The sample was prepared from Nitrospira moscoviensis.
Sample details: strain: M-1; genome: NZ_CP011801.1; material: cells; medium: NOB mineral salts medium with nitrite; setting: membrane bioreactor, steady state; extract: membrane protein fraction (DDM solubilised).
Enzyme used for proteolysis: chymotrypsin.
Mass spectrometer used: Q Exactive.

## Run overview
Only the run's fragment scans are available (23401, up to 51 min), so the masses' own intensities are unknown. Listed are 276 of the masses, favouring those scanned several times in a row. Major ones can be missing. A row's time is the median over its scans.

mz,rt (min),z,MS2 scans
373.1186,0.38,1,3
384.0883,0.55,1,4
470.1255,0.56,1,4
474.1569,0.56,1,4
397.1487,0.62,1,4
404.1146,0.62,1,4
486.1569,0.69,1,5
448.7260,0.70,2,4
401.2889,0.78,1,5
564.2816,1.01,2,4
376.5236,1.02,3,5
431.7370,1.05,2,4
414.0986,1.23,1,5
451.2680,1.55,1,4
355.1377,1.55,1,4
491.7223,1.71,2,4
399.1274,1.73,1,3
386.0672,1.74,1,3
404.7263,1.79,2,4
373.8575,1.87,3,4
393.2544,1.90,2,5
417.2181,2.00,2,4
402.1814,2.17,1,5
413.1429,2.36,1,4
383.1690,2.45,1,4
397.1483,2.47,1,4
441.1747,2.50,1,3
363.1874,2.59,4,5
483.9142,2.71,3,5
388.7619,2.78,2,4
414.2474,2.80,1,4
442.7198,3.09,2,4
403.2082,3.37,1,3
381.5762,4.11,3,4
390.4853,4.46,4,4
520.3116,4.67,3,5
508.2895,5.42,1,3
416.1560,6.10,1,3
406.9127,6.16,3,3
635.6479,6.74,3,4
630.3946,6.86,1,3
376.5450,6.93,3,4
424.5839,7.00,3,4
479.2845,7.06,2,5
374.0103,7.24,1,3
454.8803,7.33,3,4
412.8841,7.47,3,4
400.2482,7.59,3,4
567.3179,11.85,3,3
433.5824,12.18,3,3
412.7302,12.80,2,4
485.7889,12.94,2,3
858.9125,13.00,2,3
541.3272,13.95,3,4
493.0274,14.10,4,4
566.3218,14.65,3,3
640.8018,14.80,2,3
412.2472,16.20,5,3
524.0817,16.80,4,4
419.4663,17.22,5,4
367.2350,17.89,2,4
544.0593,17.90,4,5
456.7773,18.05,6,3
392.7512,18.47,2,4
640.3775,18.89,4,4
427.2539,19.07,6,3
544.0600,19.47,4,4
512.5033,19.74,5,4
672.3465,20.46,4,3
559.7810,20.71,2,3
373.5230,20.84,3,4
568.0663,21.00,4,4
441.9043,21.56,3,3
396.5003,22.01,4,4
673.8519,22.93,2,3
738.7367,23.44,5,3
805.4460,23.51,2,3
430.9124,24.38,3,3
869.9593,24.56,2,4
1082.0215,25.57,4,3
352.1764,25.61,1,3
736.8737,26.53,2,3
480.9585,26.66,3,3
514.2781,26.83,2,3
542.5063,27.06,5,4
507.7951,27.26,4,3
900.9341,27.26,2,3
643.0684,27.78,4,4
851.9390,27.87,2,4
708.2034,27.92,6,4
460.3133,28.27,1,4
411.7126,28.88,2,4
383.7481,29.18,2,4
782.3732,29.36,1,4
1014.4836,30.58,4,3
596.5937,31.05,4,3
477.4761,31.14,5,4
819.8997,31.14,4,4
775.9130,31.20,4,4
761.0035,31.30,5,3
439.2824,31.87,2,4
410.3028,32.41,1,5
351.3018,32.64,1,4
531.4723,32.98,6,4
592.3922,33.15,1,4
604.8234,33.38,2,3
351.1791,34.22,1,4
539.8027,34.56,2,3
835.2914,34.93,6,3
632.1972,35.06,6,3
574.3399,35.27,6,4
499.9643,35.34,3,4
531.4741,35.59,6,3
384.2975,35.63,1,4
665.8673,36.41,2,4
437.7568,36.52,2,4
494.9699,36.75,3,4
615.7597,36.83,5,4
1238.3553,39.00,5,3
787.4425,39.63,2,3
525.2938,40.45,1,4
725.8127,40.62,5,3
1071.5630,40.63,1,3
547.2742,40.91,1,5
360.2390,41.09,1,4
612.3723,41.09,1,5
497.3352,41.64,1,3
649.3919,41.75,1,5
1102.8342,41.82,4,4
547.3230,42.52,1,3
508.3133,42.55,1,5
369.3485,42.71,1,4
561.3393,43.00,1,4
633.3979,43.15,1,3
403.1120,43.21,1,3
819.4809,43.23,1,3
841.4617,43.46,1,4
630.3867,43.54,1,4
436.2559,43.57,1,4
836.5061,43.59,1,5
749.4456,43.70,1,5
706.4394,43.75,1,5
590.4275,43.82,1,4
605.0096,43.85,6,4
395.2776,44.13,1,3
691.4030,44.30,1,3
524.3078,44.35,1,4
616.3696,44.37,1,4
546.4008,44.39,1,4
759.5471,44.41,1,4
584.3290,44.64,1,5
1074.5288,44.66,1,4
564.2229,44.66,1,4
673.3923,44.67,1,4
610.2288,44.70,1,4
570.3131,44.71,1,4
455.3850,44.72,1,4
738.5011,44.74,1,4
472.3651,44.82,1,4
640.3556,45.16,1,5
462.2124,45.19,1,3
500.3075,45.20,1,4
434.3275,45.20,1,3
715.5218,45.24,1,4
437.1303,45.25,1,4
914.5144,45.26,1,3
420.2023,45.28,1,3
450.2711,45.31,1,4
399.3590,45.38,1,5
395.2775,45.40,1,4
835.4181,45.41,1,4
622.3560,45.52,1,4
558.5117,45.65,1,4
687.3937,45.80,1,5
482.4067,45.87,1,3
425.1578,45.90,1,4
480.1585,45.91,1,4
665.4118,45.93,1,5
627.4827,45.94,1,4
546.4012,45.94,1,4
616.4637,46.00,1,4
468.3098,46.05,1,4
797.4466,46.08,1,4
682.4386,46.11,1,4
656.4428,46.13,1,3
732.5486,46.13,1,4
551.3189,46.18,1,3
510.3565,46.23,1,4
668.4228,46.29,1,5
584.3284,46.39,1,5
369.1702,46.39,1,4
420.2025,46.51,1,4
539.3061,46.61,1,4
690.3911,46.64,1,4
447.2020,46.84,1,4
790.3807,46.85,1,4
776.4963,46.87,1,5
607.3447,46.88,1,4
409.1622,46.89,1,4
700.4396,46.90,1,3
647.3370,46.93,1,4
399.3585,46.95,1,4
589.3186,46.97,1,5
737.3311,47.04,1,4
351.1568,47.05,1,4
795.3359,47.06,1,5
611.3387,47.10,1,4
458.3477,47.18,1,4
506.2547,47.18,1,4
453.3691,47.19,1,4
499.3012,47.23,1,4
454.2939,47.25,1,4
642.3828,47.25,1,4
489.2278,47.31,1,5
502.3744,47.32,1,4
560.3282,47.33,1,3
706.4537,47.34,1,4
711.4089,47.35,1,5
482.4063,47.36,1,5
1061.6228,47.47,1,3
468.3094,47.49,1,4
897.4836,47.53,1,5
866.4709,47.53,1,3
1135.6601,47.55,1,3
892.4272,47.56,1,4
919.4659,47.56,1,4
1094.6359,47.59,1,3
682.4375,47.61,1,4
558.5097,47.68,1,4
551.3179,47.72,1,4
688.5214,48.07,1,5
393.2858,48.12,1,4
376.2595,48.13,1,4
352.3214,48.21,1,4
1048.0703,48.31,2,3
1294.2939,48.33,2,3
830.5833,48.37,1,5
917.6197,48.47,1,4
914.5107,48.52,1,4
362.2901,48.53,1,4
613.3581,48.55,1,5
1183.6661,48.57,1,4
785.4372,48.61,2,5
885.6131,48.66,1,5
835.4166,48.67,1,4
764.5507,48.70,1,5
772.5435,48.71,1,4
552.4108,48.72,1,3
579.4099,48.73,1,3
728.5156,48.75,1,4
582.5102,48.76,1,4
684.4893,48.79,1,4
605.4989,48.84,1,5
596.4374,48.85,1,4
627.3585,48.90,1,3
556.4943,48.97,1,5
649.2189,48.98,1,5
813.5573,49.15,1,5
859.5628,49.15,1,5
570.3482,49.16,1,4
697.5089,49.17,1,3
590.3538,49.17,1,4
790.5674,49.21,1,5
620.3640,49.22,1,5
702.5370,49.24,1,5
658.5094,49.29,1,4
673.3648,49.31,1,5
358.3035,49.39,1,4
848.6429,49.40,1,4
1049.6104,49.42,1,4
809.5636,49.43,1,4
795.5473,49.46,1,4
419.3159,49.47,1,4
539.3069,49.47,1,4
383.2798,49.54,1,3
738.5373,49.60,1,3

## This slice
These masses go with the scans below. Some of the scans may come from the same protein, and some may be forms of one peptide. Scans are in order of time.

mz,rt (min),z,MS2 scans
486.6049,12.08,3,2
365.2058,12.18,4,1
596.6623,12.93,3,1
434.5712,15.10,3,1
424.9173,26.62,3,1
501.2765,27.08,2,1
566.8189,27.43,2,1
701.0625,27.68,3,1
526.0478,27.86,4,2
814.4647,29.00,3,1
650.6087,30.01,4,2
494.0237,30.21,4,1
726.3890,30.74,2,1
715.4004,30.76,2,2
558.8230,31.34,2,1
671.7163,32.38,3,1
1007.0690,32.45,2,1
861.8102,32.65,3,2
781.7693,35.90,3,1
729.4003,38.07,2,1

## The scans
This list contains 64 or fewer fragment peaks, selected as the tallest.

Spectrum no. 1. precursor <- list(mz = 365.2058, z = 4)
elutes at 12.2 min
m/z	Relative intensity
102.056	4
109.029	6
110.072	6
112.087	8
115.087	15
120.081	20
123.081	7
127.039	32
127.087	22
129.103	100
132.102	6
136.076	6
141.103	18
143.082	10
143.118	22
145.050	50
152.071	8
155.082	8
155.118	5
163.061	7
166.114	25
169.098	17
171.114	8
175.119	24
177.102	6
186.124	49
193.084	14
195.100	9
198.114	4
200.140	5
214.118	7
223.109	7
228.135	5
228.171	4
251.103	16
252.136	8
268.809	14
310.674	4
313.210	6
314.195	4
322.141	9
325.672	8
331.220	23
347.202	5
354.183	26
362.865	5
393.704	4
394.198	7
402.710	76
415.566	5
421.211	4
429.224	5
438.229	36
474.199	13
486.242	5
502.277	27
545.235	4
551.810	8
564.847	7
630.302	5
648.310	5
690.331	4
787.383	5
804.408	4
Leading candidate: NVAAVKAPGFGDRR [very high, 99%]
From: Chaperonin GroEL (groEL, A0A0K2G9S5)
Ion assignments:
| m/z | ion |
|---|---|
| 402.710 | y7²⁺ |
| 186.124 | a2 |
| 438.229 | y8²⁺ |
| 502.277 | y9²⁺ |
| 354.183 | y6²⁺ |
| 166.114 | y2²⁺ |
| 175.119 | y1 |
| 331.220 | y2 |
| 127.087 | int(PG-CO) |
| 143.118 | int(VA-CO) |
| 120.081 | immonium F |
| 141.103 | int(AP-CO) |
| 169.098 | int(AP) |
| 115.087 | int(AA-CO) |
| 268.809 | y7³⁺ |
| 474.199 | int(PGFGD) |
| 143.082 | int(AA) |
| 551.810 | y10²⁺ |
| 325.672 | y5²⁺ |
| 155.082 | int(PG) |
| 171.114 | int(VA) |
| 252.136 | y4²⁺ |
| 112.087 | immonium R-NH3 |
| 394.198 | y7-NH3²⁺ |
| 214.118 | b2 |
| 313.210 | y2-H2O |
| 630.302 | int(PGFGDR) |
| 486.242 | y4-NH3 |
| 429.224 | y3-NH3 |
| 415.566 | y12³⁺ |
| 787.383 | y7-NH3 |
| 200.140 | int(KA) |
| 314.195 | y2-NH3 |
| 690.331 | y6-NH3 |
| 393.704 | y7-H2O²⁺ |
| 804.408 | y7 |
| 228.171 | int(VK) |

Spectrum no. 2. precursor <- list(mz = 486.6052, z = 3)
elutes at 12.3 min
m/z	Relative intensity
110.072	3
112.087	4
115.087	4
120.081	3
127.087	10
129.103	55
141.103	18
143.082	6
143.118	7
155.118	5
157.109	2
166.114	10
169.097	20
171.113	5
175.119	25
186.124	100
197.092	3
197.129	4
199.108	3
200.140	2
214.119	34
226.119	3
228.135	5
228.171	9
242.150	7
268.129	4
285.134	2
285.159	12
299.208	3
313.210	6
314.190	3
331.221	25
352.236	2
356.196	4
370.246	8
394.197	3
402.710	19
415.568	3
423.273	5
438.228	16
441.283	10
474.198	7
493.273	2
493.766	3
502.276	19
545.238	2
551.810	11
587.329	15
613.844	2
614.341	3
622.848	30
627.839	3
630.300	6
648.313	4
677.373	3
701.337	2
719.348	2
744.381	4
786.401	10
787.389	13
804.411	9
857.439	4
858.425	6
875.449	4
The same neutral mass as scan 1, at another charge and at about the same time. Recurring here: that scan's y2, y2²⁺, y7, y7²⁺, y8²⁺, y9²⁺, y10²⁺ and y12³⁺.
Leading candidate: NVAAVKAPGFGDRR [very high, 99%]
From: Chaperonin GroEL (groEL, A0A0K2G9S5)
Ion assignments:
| m/z | ion |
|---|---|
| 186.124 | a2 |
| 214.119 | b2 |
| 622.848 | y12²⁺ |
| 331.221 | y2 |
| 175.119 | y1 |
| 169.097 | int(AP) |
| 502.276 | y9²⁺ |
| 402.710 | y7²⁺ |
| 141.103 | int(AP-CO) |
| 438.228 | y8²⁺ |
| 587.329 | y11²⁺ |
| 787.389 | y7-NH3 |
| 285.159 | b3 |
| 551.810 | y10²⁺ |
| 166.114 | y2²⁺ |
| 786.401 | y7-H2O |
| 804.411 | y7 |
| 228.171 | int(VK) |
| 370.246 | int(AAVK) |
| 474.198 | int(PGFGD) |
| 143.118 | int(VA-CO) |
| 242.150 | int(VAA) |
| 143.082 | int(AA) |
| 313.210 | y2-H2O |
| 630.300 | int(PGFGDR) |
| 858.425 | y8-NH3 |
| 171.113 | int(VA) |
| 268.129 | b3-NH3 |
| 115.087 | int(AA-CO) |
| 857.439 | y8-H2O |
| 112.087 | immonium R-NH3 |
| 356.196 | b4 |
| 875.449 | y8 |
| 197.092 | b2-NH3 |
| 614.341 | y12-NH3²⁺ |
| 120.081 | immonium F |
| 415.568 | y12³⁺ |
| 226.119 | int(APG) |
| 394.197 | y7-NH3²⁺ |
| 299.208 | int(AVK) |
| 493.766 | y9-NH3²⁺ |
| 613.844 | y12-H2O²⁺ |
| 493.273 | y9-H2O²⁺ |
| 200.140 | int(KA) |
| 157.109 | y1-H2O |

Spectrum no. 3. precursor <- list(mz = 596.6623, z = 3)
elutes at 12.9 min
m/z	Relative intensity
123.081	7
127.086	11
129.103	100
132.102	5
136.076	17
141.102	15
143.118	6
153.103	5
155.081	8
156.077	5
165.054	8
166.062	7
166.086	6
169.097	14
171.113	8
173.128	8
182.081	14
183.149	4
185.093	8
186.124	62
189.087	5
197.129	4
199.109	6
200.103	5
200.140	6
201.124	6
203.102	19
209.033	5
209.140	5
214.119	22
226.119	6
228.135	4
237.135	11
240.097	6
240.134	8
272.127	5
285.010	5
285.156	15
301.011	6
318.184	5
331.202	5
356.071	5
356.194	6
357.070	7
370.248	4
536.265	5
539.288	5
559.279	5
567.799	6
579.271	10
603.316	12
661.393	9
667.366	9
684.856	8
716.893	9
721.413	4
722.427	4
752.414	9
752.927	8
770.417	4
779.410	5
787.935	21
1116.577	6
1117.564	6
Compared with scan 1, the neutral mass is about 330.17 Da heavier. The peaks in common include that scan's b2. Shifted by that mass, divided by the ion's charge: that scan's y2 to 661.393 (y5 here), y2²⁺ to 331.202 (y5²⁺ here), y7²⁺ to 567.799 (y10²⁺ here), y8²⁺ to 603.316 (y11²⁺ here), y9²⁺ to 667.366 (y12²⁺ here).
Leading candidate: NVAAVKAPGFGDRRKAM [high, 90%]
From: Chaperonin GroEL (groEL, A0A0K2G9S5)
Ion assignments:
| m/z | ion |
|---|---|
| 186.124 | a2 |
| 214.119 | b2 |
| 787.935 | y15²⁺ |
| 285.156 | b3 |
| 603.316 | y11²⁺ |
| 752.414 | y14²⁺ |
| 716.893 | y13²⁺ |
| 661.393 | y5 |
| 667.366 | y12²⁺ |
| 356.194 | b4 |
| 226.119 | int(APG) |
| 567.799 | y10²⁺ |
| 1117.564 | y10-NH3 |
| 1116.577 | y10-H2O |
| 559.279 | y10-NH3²⁺ |
| 331.202 | y5²⁺ |
| 370.248 | int(AAVK) |

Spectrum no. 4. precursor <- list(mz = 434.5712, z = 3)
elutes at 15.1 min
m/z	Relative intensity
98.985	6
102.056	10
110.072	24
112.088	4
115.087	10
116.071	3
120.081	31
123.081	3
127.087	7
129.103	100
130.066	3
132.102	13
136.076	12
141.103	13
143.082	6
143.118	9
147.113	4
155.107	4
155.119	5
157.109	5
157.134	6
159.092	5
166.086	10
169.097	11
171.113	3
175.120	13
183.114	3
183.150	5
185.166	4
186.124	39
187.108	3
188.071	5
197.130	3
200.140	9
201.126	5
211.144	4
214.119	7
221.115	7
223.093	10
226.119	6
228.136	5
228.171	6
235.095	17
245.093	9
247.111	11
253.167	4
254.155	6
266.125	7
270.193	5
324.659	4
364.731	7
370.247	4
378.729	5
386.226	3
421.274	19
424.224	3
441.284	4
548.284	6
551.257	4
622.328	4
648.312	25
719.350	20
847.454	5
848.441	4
Relative to scan 2, this peptide measures about 156.10 Da lighter. Recurring here: scan 2's b2 and y1. Moved by the same mass, divided by the ion's charge: that scan's y7 to 648.312 (y6 here), y7²⁺ to 324.659 (y6²⁺ here), y8 to 719.350 (y7 here), y9²⁺ to 424.224 (y8²⁺ here).
Leading candidate: NVAAVKAPGFGDR [very high, 99%]
From: Chaperonin GroEL (groEL, A0A0K2G9S5)
Ion assignments:
| m/z | ion |
|---|---|
| 186.124 | a2 |
| 120.081 | immonium F |
| 648.312 | y6 |
| 719.350 | y7 |
| 175.120 | y1 |
| 214.119 | b2 |
| 226.119 | int(APG) |
| 847.454 | y8 |
| 157.109 | y1-H2O |
| 112.088 | immonium R-NH3 |
| 551.257 | y5 |
| 324.659 | y6²⁺ |
| 370.247 | int(AAVK) |
| 424.224 | y8²⁺ |

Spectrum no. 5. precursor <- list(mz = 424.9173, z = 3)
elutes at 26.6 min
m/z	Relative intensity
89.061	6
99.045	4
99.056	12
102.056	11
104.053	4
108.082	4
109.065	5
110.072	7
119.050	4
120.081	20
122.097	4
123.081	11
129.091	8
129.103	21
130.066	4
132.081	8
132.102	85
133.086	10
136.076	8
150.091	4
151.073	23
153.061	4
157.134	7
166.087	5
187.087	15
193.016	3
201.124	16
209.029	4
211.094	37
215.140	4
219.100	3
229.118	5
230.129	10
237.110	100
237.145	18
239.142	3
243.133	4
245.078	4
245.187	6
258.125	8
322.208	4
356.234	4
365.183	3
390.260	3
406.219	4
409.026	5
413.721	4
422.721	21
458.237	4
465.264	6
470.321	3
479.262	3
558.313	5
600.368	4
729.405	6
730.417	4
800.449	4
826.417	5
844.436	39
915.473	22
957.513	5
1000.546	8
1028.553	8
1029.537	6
Leading candidate: RKAMLEDIAIL [very high, 99%]
From: Chaperonin GroEL (groEL, A0A0K2G9S5)
Ion assignments:
| m/z | ion |
|---|---|
| 132.102 | y1 |
| 844.436 | b7 |
| 422.721 | b7²⁺ |
| 102.056 | immonium E |
| 1028.553 | b9 |
| 245.187 | y2 |
| 729.405 | b6 |
| 957.513 | b8 |
| 826.417 | b7-H2O |
| 104.053 | immonium M |
| 413.721 | b7-H2O²⁺ |
| 356.234 | b3 |
| 600.368 | b5 |
| 479.262 | b8²⁺ |

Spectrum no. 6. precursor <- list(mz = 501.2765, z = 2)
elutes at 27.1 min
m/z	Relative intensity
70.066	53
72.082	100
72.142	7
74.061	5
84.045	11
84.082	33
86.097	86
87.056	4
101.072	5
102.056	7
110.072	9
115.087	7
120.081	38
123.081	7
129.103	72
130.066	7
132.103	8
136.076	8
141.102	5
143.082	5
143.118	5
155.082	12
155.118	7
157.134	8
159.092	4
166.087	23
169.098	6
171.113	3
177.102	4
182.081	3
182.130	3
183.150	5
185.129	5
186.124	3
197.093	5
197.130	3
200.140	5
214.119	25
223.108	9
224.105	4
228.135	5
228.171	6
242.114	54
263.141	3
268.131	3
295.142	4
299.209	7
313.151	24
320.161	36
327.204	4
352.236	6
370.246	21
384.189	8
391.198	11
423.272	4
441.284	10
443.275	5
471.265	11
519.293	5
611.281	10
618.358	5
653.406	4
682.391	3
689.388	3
Leading candidate: [+27.9949]-NVAAVKAPGF [high, 85%]
From: Chaperonin GroEL (groEL, A0A0K2G9S5)
Ion assignments:
| m/z | ion |
|---|---|
| 72.082 | immonium V |
| 242.114 | b2 |
| 70.066 | immonium P |
| 120.081 | immonium F |
| 320.161 | y3 |
| 84.082 | immonium K-NH3 |
| 214.119 | a2 |
| 313.151 | b3 |
| 166.087 | y1 |
| 370.246 | int(AAVK) |
| 155.082 | int(PG) |
| 391.198 | y4 |
| 223.108 | y2 |
| 384.189 | b4 |
| 299.209 | int(AVK) |
| 115.087 | int(AA-CO) |
| 169.098 | int(AP) |
| 228.171 | int(VK) |
| 200.140 | int(KA) |
| 141.102 | int(AP-CO) |
| 143.082 | int(AA) |
| 143.118 | int(VA-CO) |
| 519.293 | y5 |
| 618.358 | y6 |
| 224.105 | b2-H2O |
| 87.056 | immonium N |
| 295.142 | b3-H2O |
| 171.113 | int(VA) |
| 682.391 | b7 |

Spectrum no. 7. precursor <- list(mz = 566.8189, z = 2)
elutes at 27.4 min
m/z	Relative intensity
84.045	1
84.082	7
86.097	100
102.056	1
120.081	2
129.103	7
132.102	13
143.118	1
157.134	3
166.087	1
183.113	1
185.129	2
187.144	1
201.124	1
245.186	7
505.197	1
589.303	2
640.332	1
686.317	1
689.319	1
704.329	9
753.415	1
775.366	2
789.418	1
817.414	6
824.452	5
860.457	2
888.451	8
Against scan 5, this peptide measures about 140.11 Da lighter. Shared peaks include scan 5's y1 and y2. Shifted by that mass: that scan's b6 to 589.303 (b5 here), b7 to 704.329 (b6 here), b8 to 817.414 (b7 here), b9 to 888.451 (b8 here).
Leading candidate: KAM[+15.9949]LEDIAIL [very high, 99%]
From: Chaperonin GroEL (groEL, A0A0K2G9S5)
Ion assignments:
| m/z | ion |
|---|---|
| 86.097 | immonium L/I |
| 132.102 | y1 |
| 704.329 | b6 |
| 888.451 | b8 |
| 245.186 | y2 |
| 84.082 | immonium K-NH3 |
| 817.414 | b7 |
| 824.452 | b8-CH4SO |
| 157.134 | int(IA-CO) |
| 589.303 | b5 |
| 185.129 | int(IA) |
| 860.457 | a8 |
| 753.415 | b7-CH4SO |
| 789.418 | a7 |
| 640.332 | b6-CH4SO |
| 84.045 | immonium E-H2O |
| 102.056 | immonium E |
| 183.113 | b2-NH3 |
| 686.317 | b6-H2O |
| 505.197 | int(M[+15.9949]LED) |

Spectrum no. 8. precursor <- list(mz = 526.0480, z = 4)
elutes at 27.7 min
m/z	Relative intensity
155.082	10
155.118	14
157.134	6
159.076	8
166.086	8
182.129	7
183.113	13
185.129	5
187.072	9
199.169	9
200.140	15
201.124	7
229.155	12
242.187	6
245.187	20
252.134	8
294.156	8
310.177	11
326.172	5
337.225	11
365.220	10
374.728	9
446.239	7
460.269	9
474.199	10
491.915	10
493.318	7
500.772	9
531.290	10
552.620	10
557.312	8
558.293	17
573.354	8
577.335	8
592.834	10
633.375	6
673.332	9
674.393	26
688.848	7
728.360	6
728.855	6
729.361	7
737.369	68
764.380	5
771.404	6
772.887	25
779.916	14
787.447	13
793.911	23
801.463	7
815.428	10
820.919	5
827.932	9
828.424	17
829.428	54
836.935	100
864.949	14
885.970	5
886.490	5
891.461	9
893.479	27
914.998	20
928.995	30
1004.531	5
Compared with scan 5, this peptide measures about 828.43 Da heavier. The peaks in common include scan 5's y2. Shifted by that mass, divided by the ion's charge: scan 5's b7²⁺ to 836.935 (b15²⁺ here), b8²⁺ to 893.479 (b16²⁺ here).
Leading candidate: KAPGFGDRRKAMLEDIAIL [very high, 99%]
From: Chaperonin GroEL (groEL, A0A0K2G9S5)
Ion assignments:
| m/z | ion |
|---|---|
| 836.935 | b15²⁺ |
| 829.428 | b8 |
| 928.995 | b17²⁺ |
| 893.479 | b16²⁺ |
| 245.187 | y2 |
| 828.424 | b15-NH3²⁺ |
| 200.140 | b2 |
| 183.113 | b2-NH3 |
| 592.834 | b11²⁺ |
| 474.199 | int(PGFGD) |
| 827.932 | b15-H2O²⁺ |
| 673.332 | b7 |
| 557.312 | b10²⁺ |
| 182.129 | b2-H2O |

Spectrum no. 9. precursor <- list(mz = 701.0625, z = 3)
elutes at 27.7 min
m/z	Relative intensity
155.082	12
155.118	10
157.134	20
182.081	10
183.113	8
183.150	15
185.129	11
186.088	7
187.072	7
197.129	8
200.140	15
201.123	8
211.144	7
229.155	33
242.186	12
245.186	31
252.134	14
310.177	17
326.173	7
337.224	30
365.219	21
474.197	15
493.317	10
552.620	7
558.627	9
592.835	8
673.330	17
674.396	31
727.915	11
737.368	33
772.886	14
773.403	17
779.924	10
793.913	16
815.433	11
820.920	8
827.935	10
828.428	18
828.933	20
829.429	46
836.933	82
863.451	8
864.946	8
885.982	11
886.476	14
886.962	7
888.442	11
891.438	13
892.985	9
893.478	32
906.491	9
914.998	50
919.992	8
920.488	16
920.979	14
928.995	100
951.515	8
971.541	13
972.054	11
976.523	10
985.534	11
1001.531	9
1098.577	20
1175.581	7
The same neutral mass as scan 8, in a different charge state and at about the same time. The peaks in common include that scan's b2, b7, b8, b11²⁺, b15²⁺, b16²⁺, b17²⁺ and y2.
Leading candidate: KAPGFGDRRKAMLEDIAIL [high, 90%]
From: Chaperonin GroEL (groEL, A0A0K2G9S5)
Ion assignments:
| m/z | ion |
|---|---|
| 928.995 | b17²⁺ |
| 836.933 | b15²⁺ |
| 829.429 | b8 |
| 893.478 | b16²⁺ |
| 245.186 | y2 |
| 828.933 | b15-NH3²⁺+i |
| 828.428 | b15-NH3²⁺ |
| 673.330 | b7 |
| 920.488 | b17-NH3²⁺ |
| 474.197 | int(PGFGD) |
| 200.140 | b2 |
| 985.534 | b9 |
| 976.523 | b18-H2O²⁺ |
| 827.935 | b15-H2O²⁺ |
| 919.992 | b17-H2O²⁺ |
| 951.515 | y17²⁺ |
| 183.113 | b2-NH3 |
| 592.835 | b11²⁺ |

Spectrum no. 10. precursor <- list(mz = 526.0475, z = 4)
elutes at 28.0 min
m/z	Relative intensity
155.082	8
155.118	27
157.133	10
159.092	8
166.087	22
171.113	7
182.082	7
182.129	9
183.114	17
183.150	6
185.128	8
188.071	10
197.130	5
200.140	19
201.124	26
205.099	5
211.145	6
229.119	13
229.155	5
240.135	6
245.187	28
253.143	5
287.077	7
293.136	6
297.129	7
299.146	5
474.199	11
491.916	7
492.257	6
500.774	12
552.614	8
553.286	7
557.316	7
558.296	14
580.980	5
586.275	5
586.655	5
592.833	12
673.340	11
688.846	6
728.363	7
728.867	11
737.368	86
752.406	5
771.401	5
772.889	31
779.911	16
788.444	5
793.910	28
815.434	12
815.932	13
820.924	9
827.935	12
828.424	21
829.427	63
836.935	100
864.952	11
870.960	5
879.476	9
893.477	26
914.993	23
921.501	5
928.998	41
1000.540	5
Same precursor as scan 8 and at about the same time. Shared peaks include scan 8's b7, b8, b10²⁺, b11²⁺, b15²⁺, b16²⁺, b17²⁺ and y2.
Leading candidate: KAPGFGDRRKAMLEDIAIL [very high, 99%]
From: Chaperonin GroEL (groEL, A0A0K2G9S5)
Ion assignments:
| m/z | ion |
|---|---|
| 836.935 | b15²⁺ |
| 829.427 | b8 |
| 928.998 | b17²⁺ |
| 245.187 | y2 |
| 893.477 | b16²⁺ |
| 201.124 | int(DI-CO) |
| 828.424 | b15-NH3²⁺ |
| 200.140 | b2 |
| 183.114 | b2-NH3 |
| 558.296 | b6 |
| 229.119 | int(DI) |
| 827.935 | b15-H2O²⁺ |
| 592.833 | b11²⁺ |
| 673.340 | b7 |
| 474.199 | int(PGFGD) |
| 157.133 | int(IA-CO) |
| 182.129 | b2-H2O |
| 185.128 | int(IA) |
| 155.082 | int(PG) |
| 557.316 | b10²⁺ |
| 205.099 | int(GF) |

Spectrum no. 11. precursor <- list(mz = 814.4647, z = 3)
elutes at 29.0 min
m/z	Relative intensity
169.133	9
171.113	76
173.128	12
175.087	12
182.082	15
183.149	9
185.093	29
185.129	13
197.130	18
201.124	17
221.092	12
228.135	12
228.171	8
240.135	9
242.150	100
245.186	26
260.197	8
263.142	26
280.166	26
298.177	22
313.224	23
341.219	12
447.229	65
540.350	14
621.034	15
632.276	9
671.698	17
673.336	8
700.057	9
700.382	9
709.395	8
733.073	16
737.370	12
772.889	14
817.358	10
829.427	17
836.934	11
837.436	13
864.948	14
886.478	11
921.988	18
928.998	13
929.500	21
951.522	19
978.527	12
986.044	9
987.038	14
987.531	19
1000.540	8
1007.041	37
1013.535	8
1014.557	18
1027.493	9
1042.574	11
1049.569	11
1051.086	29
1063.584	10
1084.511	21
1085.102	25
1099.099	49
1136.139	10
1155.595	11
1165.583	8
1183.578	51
Against scan 9, the neutral mass is about 340.21 Da heavier. The peaks in common include that scan's y2 and y17²⁺. Moved by the same mass, divided by the ion's charge: that scan's b2 to 540.350 (b6 here), b7 to 1013.535 (b11 here), b15²⁺ to 1007.041 (b19²⁺ here), b16²⁺ to 1063.584 (b20²⁺ here), b17²⁺ to 1099.099 (b21²⁺ here).
Leading candidate: VAAVKAPGFGDRRKAMLEDIAIL [high, 90%]
From: Chaperonin GroEL (groEL, A0A0K2G9S5)
Ion assignments:
| m/z | ion |
|---|---|
| 242.150 | b3 |
| 171.113 | b2 |
| 1099.099 | b21²⁺ |
| 1007.041 | b19²⁺ |
| 1051.086 | y19²⁺ |
| 245.186 | y2 |
| 313.224 | a4 |
| 951.522 | y17²⁺ |
| 987.531 | y18²⁺+i |
| 540.350 | b6 |
| 987.038 | y18²⁺ |
| 978.527 | y18-NH3²⁺ |
| 341.219 | b4 |
| 1042.574 | y19-NH3²⁺ |
| 1136.139 | y21²⁺ |
| 1063.584 | b20²⁺ |
| 1013.535 | b11 |

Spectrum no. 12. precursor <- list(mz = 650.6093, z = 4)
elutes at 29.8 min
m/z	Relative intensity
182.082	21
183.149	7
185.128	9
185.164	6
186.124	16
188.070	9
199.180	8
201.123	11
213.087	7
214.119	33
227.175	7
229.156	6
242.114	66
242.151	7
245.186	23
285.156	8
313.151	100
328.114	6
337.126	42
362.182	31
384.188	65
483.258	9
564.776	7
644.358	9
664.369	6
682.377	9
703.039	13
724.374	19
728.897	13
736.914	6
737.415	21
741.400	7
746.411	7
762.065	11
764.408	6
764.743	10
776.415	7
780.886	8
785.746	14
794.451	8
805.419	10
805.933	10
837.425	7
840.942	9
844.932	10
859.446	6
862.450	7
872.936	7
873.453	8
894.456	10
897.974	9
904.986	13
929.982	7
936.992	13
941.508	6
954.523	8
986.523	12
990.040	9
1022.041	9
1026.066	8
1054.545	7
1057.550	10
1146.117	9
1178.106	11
Leading candidate: [+27.9949]-NVAAVKAPGFGDRRKAM[+15.9949]LEDIAIL [low, 40%]
From: Chaperonin GroEL (groEL, A0A0K2G9S5), if the peptide is right
Ion assignments:
| m/z | ion |
|---|---|
| 313.151 | b3 |
| 242.114 | b2 |
| 384.188 | b4 |
| 214.119 | a2 |
| 245.186 | y2 |
| 724.374 | b20³⁺ |
| 785.746 | b22³⁺ |
| 986.523 | y9-H2O |
| 762.065 | b21³⁺ |
| 1178.106 | b22²⁺ |
| 185.128 | int(IA) |
| 483.258 | b5 |
| 285.156 | a3 |
| 227.175 | y2-H2O |
| 242.151 | int(VAA) |

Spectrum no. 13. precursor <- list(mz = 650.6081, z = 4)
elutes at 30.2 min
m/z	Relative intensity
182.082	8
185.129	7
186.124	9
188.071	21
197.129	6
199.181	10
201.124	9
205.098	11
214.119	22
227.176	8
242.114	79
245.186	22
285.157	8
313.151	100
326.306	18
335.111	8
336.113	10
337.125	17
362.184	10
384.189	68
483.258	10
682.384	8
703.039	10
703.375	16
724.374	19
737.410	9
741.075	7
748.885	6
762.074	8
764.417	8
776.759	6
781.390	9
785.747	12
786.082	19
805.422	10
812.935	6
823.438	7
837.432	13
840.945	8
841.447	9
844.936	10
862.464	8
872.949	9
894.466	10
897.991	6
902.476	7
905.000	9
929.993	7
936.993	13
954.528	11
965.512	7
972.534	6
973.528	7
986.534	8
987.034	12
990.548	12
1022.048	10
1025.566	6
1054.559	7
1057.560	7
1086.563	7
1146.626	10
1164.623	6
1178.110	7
Leading candidate: [+27.9949]-NVAAVKAPGFGDRRKAM[+15.9949]LEDIAIL [low, 40%]
From: Chaperonin GroEL (groEL, A0A0K2G9S5), if the peptide is right
Ion assignments:
| m/z | ion |
|---|---|
| 313.151 | b3 |
| 242.114 | b2 |
| 384.189 | b4 |
| 245.186 | y2 |
| 214.119 | a2 |
| 786.082 | b22³⁺+i |
| 724.374 | b20³⁺ |
| 785.747 | b22³⁺ |
| 205.098 | int(GF) |
| 483.258 | b5 |
| 762.074 | b21³⁺ |
| 682.384 | b7 |
| 227.176 | y2-H2O |
| 285.157 | a3 |
| 185.129 | int(IA) |
| 1178.110 | b22²⁺ |
| 823.438 | b23³⁺ |
| 902.476 | y16-NH3²⁺ |

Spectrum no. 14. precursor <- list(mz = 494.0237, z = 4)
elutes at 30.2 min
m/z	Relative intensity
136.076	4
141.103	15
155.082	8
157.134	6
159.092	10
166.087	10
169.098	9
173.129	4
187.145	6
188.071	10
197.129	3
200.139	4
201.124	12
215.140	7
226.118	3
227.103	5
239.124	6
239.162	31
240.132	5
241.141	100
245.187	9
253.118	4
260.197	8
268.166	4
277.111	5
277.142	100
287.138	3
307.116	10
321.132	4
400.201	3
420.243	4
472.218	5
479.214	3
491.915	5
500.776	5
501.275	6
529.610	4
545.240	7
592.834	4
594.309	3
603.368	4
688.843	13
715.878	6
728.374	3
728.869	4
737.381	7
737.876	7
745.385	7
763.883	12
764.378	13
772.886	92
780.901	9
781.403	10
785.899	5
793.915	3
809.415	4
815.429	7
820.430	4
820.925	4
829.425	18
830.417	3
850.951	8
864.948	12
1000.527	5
Compared with scan 10, this peptide measures about 128.10 Da lighter. Shared peaks include that scan's y2. Shifted by that mass, divided by the ion's charge: scan 10's b7 to 545.240 (b6 here), b15²⁺ to 772.886 (b14²⁺ here), b16²⁺ to 829.425 (b15²⁺ here), b17²⁺ to 864.948 (b16²⁺ here).
Leading candidate: APGFGDRRKAMLEDIAIL [high, 90%]
From: Chaperonin GroEL (groEL, A0A0K2G9S5)
Ion assignments:
| m/z | ion |
|---|---|
| 772.886 | b14²⁺ |
| 829.425 | b15²⁺ |
| 141.103 | a2 |
| 764.378 | b14-NH3²⁺ |
| 763.883 | b14-H2O²⁺ |
| 864.948 | b16²⁺ |
| 169.098 | b2 |
| 245.187 | y2 |
| 545.240 | b6 |
| 820.925 | b15-NH3²⁺ |
| 820.430 | b15-H2O²⁺ |
| 594.309 | b11²⁺ |
| 226.118 | b3 |

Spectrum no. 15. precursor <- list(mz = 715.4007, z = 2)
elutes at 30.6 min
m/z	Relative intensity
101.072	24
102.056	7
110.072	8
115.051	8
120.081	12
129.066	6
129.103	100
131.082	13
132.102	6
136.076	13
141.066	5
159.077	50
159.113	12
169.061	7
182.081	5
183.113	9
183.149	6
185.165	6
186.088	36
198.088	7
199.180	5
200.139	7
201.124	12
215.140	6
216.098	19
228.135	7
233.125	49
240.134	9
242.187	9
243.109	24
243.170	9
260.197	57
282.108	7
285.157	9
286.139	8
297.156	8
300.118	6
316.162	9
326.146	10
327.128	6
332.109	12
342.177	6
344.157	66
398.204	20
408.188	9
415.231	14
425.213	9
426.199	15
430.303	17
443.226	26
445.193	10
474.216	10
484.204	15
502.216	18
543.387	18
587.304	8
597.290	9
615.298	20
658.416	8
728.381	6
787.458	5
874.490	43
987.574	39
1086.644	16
Leading candidate: TGGQVISEDLGIKL [very high, 99%]
From: Chaperonin GroEL (groEL, A0A0K2G9S5)
Ion assignments:
| m/z | ion |
|---|---|
| 344.157 | b4 |
| 260.197 | y2 |
| 159.077 | b2 |
| 874.490 | y8 |
| 987.574 | y9 |
| 186.088 | int(GQ) |
| 443.226 | b5 |
| 243.109 | int(GGQ) |
| 101.072 | immonium Q |
| 216.098 | b3 |
| 543.387 | y5 |
| 430.303 | y4 |
| 1086.644 | y10 |
| 426.199 | b5-NH3 |
| 415.231 | a5 |
| 131.082 | a2 |
| 332.109 | int(SED) |
| 201.124 | int(IS) |
| 326.146 | b4-H2O |
| 445.193 | int(ISED) |
| 242.187 | y2-H2O |
| 425.213 | b5-H2O |
| 316.162 | a4 |
| 243.170 | y2-NH3 |
| 183.113 | int(IS-H2O) |
| 285.157 | int(GQV) |
| 658.416 | y6 |
| 286.139 | int(DLG) |
| 115.051 | int(GG) |
| 228.135 | int(QV) |
| 200.139 | int(QV-CO) |
| 198.088 | b3-H2O |
| 102.056 | immonium E |
| 342.177 | int(GGQV) |
| 132.102 | y1 |
| 327.128 | b4-NH3 |
| 787.458 | y7 |
| 141.066 | b2-H2O |

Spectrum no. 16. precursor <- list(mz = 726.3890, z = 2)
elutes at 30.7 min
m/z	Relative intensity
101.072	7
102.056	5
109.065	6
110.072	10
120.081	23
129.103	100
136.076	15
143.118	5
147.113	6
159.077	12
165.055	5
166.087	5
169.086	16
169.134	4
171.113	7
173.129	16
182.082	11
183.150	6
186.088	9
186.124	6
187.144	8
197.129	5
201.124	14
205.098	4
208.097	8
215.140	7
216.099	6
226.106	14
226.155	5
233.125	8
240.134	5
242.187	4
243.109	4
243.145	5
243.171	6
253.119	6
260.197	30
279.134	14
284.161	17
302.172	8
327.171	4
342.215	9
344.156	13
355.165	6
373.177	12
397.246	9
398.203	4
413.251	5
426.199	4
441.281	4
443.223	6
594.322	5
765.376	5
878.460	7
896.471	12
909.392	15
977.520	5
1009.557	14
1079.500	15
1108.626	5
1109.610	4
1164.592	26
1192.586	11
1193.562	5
Compared with scan 15, this peptide measures about 21.98 Da heavier. Recurring here: scan 15's b2, b3, b4, b5 and y2. Moved by the same mass: that scan's y8 to 896.471, y9 to 1009.557, y10 to 1108.626.
Leading candidate: TGGQVISEDLGIKL with a sodium ion in place of a proton (+21.982 Da); the site is not settled [high, 90%]
From: Chaperonin GroEL (groEL, A0A0K2G9S5)
Ion assignments:
| m/z | ion |
|---|---|
| 260.197 | y2 |
| 1164.592 | a12 |
| 909.392 | b9 |
| 1079.500 | b11 |
| 1009.557 | y9 |
| 344.156 | b4 |
| 896.471 | y8 |
| 159.077 | b2 |
| 1192.586 | b12 |
| 101.072 | immonium Q |
| 878.460 | y8-H2O |
| 243.171 | y2-NH3 |
| 216.099 | b3 |
| 443.223 | b5 |
| 1108.626 | y10 |
| 426.199 | b5-NH3 |
| 242.187 | y2-H2O |
| 243.109 | int(GGQ) |

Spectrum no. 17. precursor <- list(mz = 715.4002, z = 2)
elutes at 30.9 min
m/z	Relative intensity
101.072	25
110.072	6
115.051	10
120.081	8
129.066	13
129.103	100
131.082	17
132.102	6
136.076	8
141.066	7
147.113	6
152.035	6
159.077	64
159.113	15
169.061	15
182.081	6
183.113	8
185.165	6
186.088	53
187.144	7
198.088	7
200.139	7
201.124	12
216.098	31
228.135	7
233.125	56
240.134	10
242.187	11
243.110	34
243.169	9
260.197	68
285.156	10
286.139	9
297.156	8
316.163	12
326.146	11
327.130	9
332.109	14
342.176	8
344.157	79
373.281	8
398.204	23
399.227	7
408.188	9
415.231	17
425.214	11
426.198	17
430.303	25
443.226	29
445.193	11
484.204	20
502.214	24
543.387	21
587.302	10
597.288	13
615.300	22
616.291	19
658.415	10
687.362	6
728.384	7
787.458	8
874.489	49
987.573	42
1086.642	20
Same precursor as scan 15 and at about the same time. Shared peaks include scan 15's y2, y4, y5, y6, y7, y8, y9 and y10.
Leading candidate: TGGQVISEDLGIKL [very high, 99%]
From: Chaperonin GroEL (groEL, A0A0K2G9S5)
Ion assignments:
| m/z | ion |
|---|---|
| 344.157 | b4 |
| 260.197 | y2 |
| 159.077 | b2 |
| 186.088 | int(GQ) |
| 874.489 | y8 |
| 987.573 | y9 |
| 243.110 | int(GGQ) |
| 216.098 | b3 |
| 443.226 | b5 |
| 430.303 | y4 |
| 101.072 | immonium Q |
| 543.387 | y5 |
| 1086.642 | y10 |
| 415.231 | a5 |
| 426.198 | b5-NH3 |
| 131.082 | a2 |
| 332.109 | int(SED) |
| 316.163 | a4 |
| 201.124 | int(IS) |
| 425.214 | b5-H2O |
| 326.146 | b4-H2O |
| 445.193 | int(ISED) |
| 242.187 | y2-H2O |
| 285.156 | int(GQV) |
| 115.051 | int(GG) |
| 658.415 | y6 |
| 286.139 | int(DLG) |
| 327.130 | b4-NH3 |
| 243.169 | y2-NH3 |
| 183.113 | int(IS-H2O) |
| 373.281 | y3 |
| 787.458 | y7 |
| 342.176 | int(GGQV) |
| 198.088 | b3-H2O |
| 399.227 | int(DLGI) |
| 228.135 | int(QV) |
| 141.066 | b2-H2O |
| 200.139 | int(QV-CO) |
| 132.102 | y1 |

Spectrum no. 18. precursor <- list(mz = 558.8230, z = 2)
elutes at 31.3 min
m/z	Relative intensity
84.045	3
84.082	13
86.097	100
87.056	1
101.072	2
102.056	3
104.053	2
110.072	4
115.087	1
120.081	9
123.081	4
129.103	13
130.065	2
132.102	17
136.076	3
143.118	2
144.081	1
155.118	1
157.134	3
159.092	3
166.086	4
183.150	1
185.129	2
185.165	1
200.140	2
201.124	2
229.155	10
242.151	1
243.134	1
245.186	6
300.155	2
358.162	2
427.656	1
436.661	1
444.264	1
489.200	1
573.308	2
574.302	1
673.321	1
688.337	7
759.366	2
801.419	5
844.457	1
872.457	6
Against scan 7, the neutral mass is about 15.99 Da lighter. The peaks in common include scan 7's y1 and y2. Moved by the same mass: scan 7's b5 to 573.308, b6 to 688.337, b7 to 801.419, b8 to 872.457.
Leading candidate: KAMLEDIAIL [very high, 99%]
From: Chaperonin GroEL (groEL, A0A0K2G9S5)
Ion assignments:
| m/z | ion |
|---|---|
| 86.097 | immonium L/I |
| 132.102 | y1 |
| 84.082 | immonium K-NH3 |
| 688.337 | b6 |
| 872.457 | b8 |
| 245.186 | y2 |
| 801.419 | b7 |
| 84.045 | immonium E-H2O |
| 157.134 | int(IA-CO) |
| 102.056 | immonium E |
| 185.129 | int(IA) |
| 104.053 | immonium M |
| 200.140 | b2 |
| 573.308 | b5 |
| 300.155 | int(DIA) |
| 358.162 | int(LED) |
| 444.264 | b4 |
| 844.457 | a8 |
| 489.200 | int(MLED) |
| 243.134 | int(LE) |

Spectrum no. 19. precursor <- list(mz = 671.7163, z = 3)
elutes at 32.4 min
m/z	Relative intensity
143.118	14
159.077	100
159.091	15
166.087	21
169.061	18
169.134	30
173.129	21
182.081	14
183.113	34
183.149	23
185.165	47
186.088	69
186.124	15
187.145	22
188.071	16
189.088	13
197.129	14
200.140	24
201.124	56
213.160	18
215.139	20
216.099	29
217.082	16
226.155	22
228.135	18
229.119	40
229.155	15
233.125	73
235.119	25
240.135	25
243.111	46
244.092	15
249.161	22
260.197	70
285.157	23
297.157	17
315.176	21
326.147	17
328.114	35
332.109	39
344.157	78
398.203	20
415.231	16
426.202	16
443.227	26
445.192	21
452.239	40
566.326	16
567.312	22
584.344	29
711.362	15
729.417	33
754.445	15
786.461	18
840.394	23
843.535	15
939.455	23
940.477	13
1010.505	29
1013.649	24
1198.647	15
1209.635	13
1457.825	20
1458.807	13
Compared with scan 15, this peptide measures about 583.34 Da heavier. The peaks in common include that scan's b2, b3, b4, b5 and y2. Moved by the same mass: that scan's y8 to 1457.825 (y13 here).
Leading candidate: TGGQVISEDLGIKLENVKL [high, 90%]
From: Chaperonin GroEL (groEL, A0A0K2G9S5)
Ion assignments:
| m/z | ion |
|---|---|
| 159.077 | b2 |
| 344.157 | b4 |
| 260.197 | y2 |
| 243.111 | int(GGQ) |
| 332.109 | int(SED) |
| 729.417 | y13²⁺ |
| 584.344 | y5-H2O |
| 216.099 | b3 |
| 443.227 | b5 |
| 285.157 | int(GQV) |
| 445.192 | int(ISED) |
| 1457.825 | y13 |
| 326.147 | b4-H2O |
| 415.231 | a5 |
| 426.202 | b5-NH3 |
| 843.535 | y7 |

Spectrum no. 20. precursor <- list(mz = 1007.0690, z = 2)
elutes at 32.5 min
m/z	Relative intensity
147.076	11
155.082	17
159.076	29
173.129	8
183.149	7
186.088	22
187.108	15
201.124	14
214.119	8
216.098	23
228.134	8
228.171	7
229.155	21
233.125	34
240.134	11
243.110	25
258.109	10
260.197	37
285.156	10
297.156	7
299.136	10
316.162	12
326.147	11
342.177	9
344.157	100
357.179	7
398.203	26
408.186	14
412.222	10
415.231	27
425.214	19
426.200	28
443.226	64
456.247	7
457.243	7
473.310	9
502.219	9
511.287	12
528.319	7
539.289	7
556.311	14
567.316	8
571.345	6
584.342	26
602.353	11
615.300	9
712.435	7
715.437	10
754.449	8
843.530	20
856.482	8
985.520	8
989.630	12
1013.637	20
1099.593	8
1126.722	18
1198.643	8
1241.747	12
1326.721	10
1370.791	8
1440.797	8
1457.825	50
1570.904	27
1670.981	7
The same neutral mass as scan 19, in a different charge state and at about the same time. The peaks in common include scan 19's b2, b3, b4, b5, y2, y7 and y13.
Leading candidate: TGGQVISEDLGIKLENVKL [very high, 99%]
From: Chaperonin GroEL (groEL, A0A0K2G9S5)
Ion assignments:
| m/z | ion |
|---|---|
| 344.157 | b4 |
| 443.226 | b5 |
| 1457.825 | y13 |
| 260.197 | y2 |
| 159.076 | b2 |
| 426.200 | b5-NH3 |
| 1570.904 | y14 |
| 415.231 | a5 |
| 584.342 | y5-H2O |
| 243.110 | int(GGQ) |
| 216.098 | b3 |
| 186.088 | int(GQ) |
| 843.530 | y7 |
| 1013.637 | y9 |
| 425.214 | b5-H2O |
| 1126.722 | y10 |
| 201.124 | int(IS) |
| 556.311 | b6 |
| 316.162 | a4 |
| 1241.747 | y11 |
| 602.353 | y5 |
| 326.147 | b4-H2O |
| 285.156 | int(GQV) |
| 715.437 | y6 |
| 342.177 | int(GGQV) |
| 473.310 | y4 |
| 1370.791 | y12 |
| 228.134 | int(QV) |
| 214.119 | int(NV) |
| 1440.797 | y13-NH3 |
| 173.129 | int(IS-CO) |
| 456.247 | int(LENV) |
| 228.171 | int(VK) |
| 357.179 | int(LEN) |
| 528.319 | a6 |

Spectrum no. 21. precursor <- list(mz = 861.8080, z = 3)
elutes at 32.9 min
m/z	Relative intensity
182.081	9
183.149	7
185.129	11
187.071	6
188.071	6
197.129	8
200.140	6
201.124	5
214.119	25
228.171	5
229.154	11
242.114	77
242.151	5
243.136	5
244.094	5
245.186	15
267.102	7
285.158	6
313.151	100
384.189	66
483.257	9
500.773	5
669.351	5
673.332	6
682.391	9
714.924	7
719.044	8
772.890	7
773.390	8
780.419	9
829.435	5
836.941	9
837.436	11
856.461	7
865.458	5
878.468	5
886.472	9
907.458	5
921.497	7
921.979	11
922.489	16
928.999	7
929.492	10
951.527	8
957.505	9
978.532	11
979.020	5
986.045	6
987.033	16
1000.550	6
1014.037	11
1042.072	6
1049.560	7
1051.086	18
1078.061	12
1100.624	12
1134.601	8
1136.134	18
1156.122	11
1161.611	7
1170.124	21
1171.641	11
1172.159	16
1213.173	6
Leading candidate: [+27.9949]-NVAAVKAPGFGDRRKAMLEDIAIL [low, 40%]
From: Chaperonin GroEL (groEL, A0A0K2G9S5), if the peptide is right
Ion assignments:
| m/z | ion |
|---|---|
| 313.151 | b3 |
| 242.114 | b2 |
| 384.189 | b4 |
| 214.119 | a2 |
| 1170.124 | b22²⁺ |
| 1051.086 | y19²⁺ |
| 1136.134 | y21²⁺ |
| 987.033 | y18²⁺ |
| 245.186 | y2 |
| 1078.061 | b20²⁺ |
| 1100.624 | y20²⁺ |
| 978.532 | y18-NH3²⁺ |
| 185.129 | int(IA) |
| 682.391 | b7 |
| 483.257 | b5 |
| 951.527 | y17²⁺ |
| 1134.601 | b21²⁺ |
| 1161.611 | b22-NH3²⁺ |
| 714.924 | y12²⁺ |
| 285.158 | a3 |
| 200.140 | int(KA) |
| 1042.072 | y19-H2O²⁺ |
| 228.171 | int(VK) |
| 243.136 | int(LE) |
| 242.151 | int(VAA) |

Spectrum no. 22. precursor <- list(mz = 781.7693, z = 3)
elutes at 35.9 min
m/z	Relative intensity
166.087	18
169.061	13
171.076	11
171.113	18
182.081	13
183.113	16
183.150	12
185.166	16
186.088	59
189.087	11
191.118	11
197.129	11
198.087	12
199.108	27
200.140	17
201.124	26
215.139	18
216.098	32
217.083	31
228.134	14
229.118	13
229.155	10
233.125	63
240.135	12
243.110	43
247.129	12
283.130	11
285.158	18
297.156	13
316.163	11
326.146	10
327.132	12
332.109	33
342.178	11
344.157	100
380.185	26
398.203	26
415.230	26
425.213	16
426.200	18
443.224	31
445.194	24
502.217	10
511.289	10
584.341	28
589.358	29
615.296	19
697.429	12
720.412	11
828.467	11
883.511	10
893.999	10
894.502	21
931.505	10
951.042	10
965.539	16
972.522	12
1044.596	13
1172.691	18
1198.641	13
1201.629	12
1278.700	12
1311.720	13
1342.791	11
Leading candidate: TGGQVISEDLGIKLENVKLTDL with an M+1 precursor [high, 90%]
From: Chaperonin GroEL (groEL, A0A0K2G9S5)
Ion assignments:
| m/z | ion |
|---|---|
| 344.157 | b4 |
| 243.110 | int(GGQ) |
| 332.109 | int(SED) |
| 216.098 | b3 |
| 443.224 | b5 |
| 589.358 | y5 |
| 415.230 | a5 |
| 445.194 | int(ISED) |
| 894.502 | y16²⁺+i |
| 426.200 | b5-NH3 |
| 285.158 | int(GQV) |
| 1172.691 | y10 |
| 425.213 | b5-H2O |
| 1044.596 | y9 |
| 229.118 | y2-H2O |
| 247.129 | y2 |
| 327.132 | b4-NH3 |
| 198.087 | b3-H2O |
| 342.178 | int(GGQV) |
| 1342.791 | y12 |
| 316.163 | a4 |
| 893.999 | y16²⁺ |
| 931.505 | y8 |
| 326.146 | b4-H2O |

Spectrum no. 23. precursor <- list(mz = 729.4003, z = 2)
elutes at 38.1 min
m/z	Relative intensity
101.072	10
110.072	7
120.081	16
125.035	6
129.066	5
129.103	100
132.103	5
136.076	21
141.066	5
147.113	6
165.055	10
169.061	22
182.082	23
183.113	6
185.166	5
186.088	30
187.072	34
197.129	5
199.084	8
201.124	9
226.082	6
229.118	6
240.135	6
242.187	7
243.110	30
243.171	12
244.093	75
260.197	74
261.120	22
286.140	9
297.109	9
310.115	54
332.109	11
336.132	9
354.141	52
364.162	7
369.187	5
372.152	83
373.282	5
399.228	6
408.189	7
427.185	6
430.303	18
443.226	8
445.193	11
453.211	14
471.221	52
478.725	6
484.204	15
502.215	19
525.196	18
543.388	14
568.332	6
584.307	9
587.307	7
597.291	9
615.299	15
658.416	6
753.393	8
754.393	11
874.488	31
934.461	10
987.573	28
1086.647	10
Compared with scan 15, this peptide measures about 28.00 Da heavier. The peaks in common include that scan's y1, y2, y4, y5, y6, y8, y9 and y10. Moved by the same mass: that scan's b2 to 187.072, b3 to 244.093, b4 to 372.152, b5 to 471.221.
Leading candidate: [+27.9949]-TGGQVISEDLGIKL [high, 85%]
From: Chaperonin GroEL (groEL, A0A0K2G9S5)
Ion assignments:
| m/z | ion |
|---|---|
| 372.152 | b4 |
| 244.093 | b3 |
| 260.197 | y2 |
| 354.141 | b4-H2O |
| 471.221 | b5 |
| 187.072 | b2 |
| 874.488 | y8 |
| 186.088 | int(GQ) |
| 243.110 | int(GGQ) |
| 987.573 | y9 |
| 169.061 | b2-H2O |
| 430.303 | y4 |
| 543.388 | y5 |
| 453.211 | b5-H2O |
| 243.171 | y2-NH3 |
| 332.109 | int(SED) |
| 445.193 | int(ISED) |
| 101.072 | immonium Q |
| 1086.647 | y10 |
| 286.140 | int(DLG) |
| 584.307 | b6 |
| 201.124 | int(IS) |
| 443.226 | a5 |
| 242.187 | y2-H2O |
| 658.416 | y6 |
| 229.118 | int(DL) |
| 183.113 | int(IS-H2O) |
| 226.082 | b3-H2O |
| 373.282 | y3 |
| 132.103 | y1 |

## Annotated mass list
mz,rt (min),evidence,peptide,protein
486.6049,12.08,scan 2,NVAAVKAPGFGDRR,groEL
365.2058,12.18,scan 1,NVAAVKAPGFGDRR,groEL
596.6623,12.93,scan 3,NVAAVKAPGFGDRRKAM,groEL
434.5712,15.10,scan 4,NVAAVKAPGFGDR,groEL
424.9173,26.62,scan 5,RKAMLEDIAIL,groEL
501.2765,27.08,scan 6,[+27.9949]-NVAAVKAPGF,groEL
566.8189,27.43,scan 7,KAM[+15.9949]LEDIAIL,groEL
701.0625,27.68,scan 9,KAPGFGDRRKAMLEDIAIL,groEL
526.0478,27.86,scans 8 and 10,KAPGFGDRRKAMLEDIAIL,groEL
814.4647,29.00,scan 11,VAAVKAPGFGDRRKAMLEDIAIL,groEL
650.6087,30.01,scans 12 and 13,[+27.9949]-NVAAVKAPGFGDRRKAM[+15.9949]LEDIAIL (only a guess),"groEL, if the peptide is right"
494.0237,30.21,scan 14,APGFGDRRKAMLEDIAIL,groEL
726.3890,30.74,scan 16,"TGGQVISEDLGIKL plus a sodium ion in place of a proton (+21.982 Da), site not determined",groEL
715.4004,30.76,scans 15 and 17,TGGQVISEDLGIKL,groEL
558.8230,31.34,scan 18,KAMLEDIAIL,groEL
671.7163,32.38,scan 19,TGGQVISEDLGIKLENVKL,groEL
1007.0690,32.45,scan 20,TGGQVISEDLGIKLENVKL,groEL
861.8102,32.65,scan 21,[+27.9949]-NVAAVKAPGFGDRRKAMLEDIAIL (only a guess),"groEL, if the peptide is right"
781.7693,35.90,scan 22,TGGQVISEDLGIKLENVKLTDL with an M+1 precursor,groEL
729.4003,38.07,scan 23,[+27.9949]-TGGQVISEDLGIKL,groEL

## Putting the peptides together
- Scans 1, 2, 3, 4, 5, 6, 7, 8, 9, 10, 11, 14, 15, 16, 17, 18, 19, 20, 22 and 23: 12 peptides of Chaperonin GroEL (groEL, A0A0K2G9S5). These scans cover residues 271-316 of its 545 residues. Scans 12, 13 and 21 may belong here too.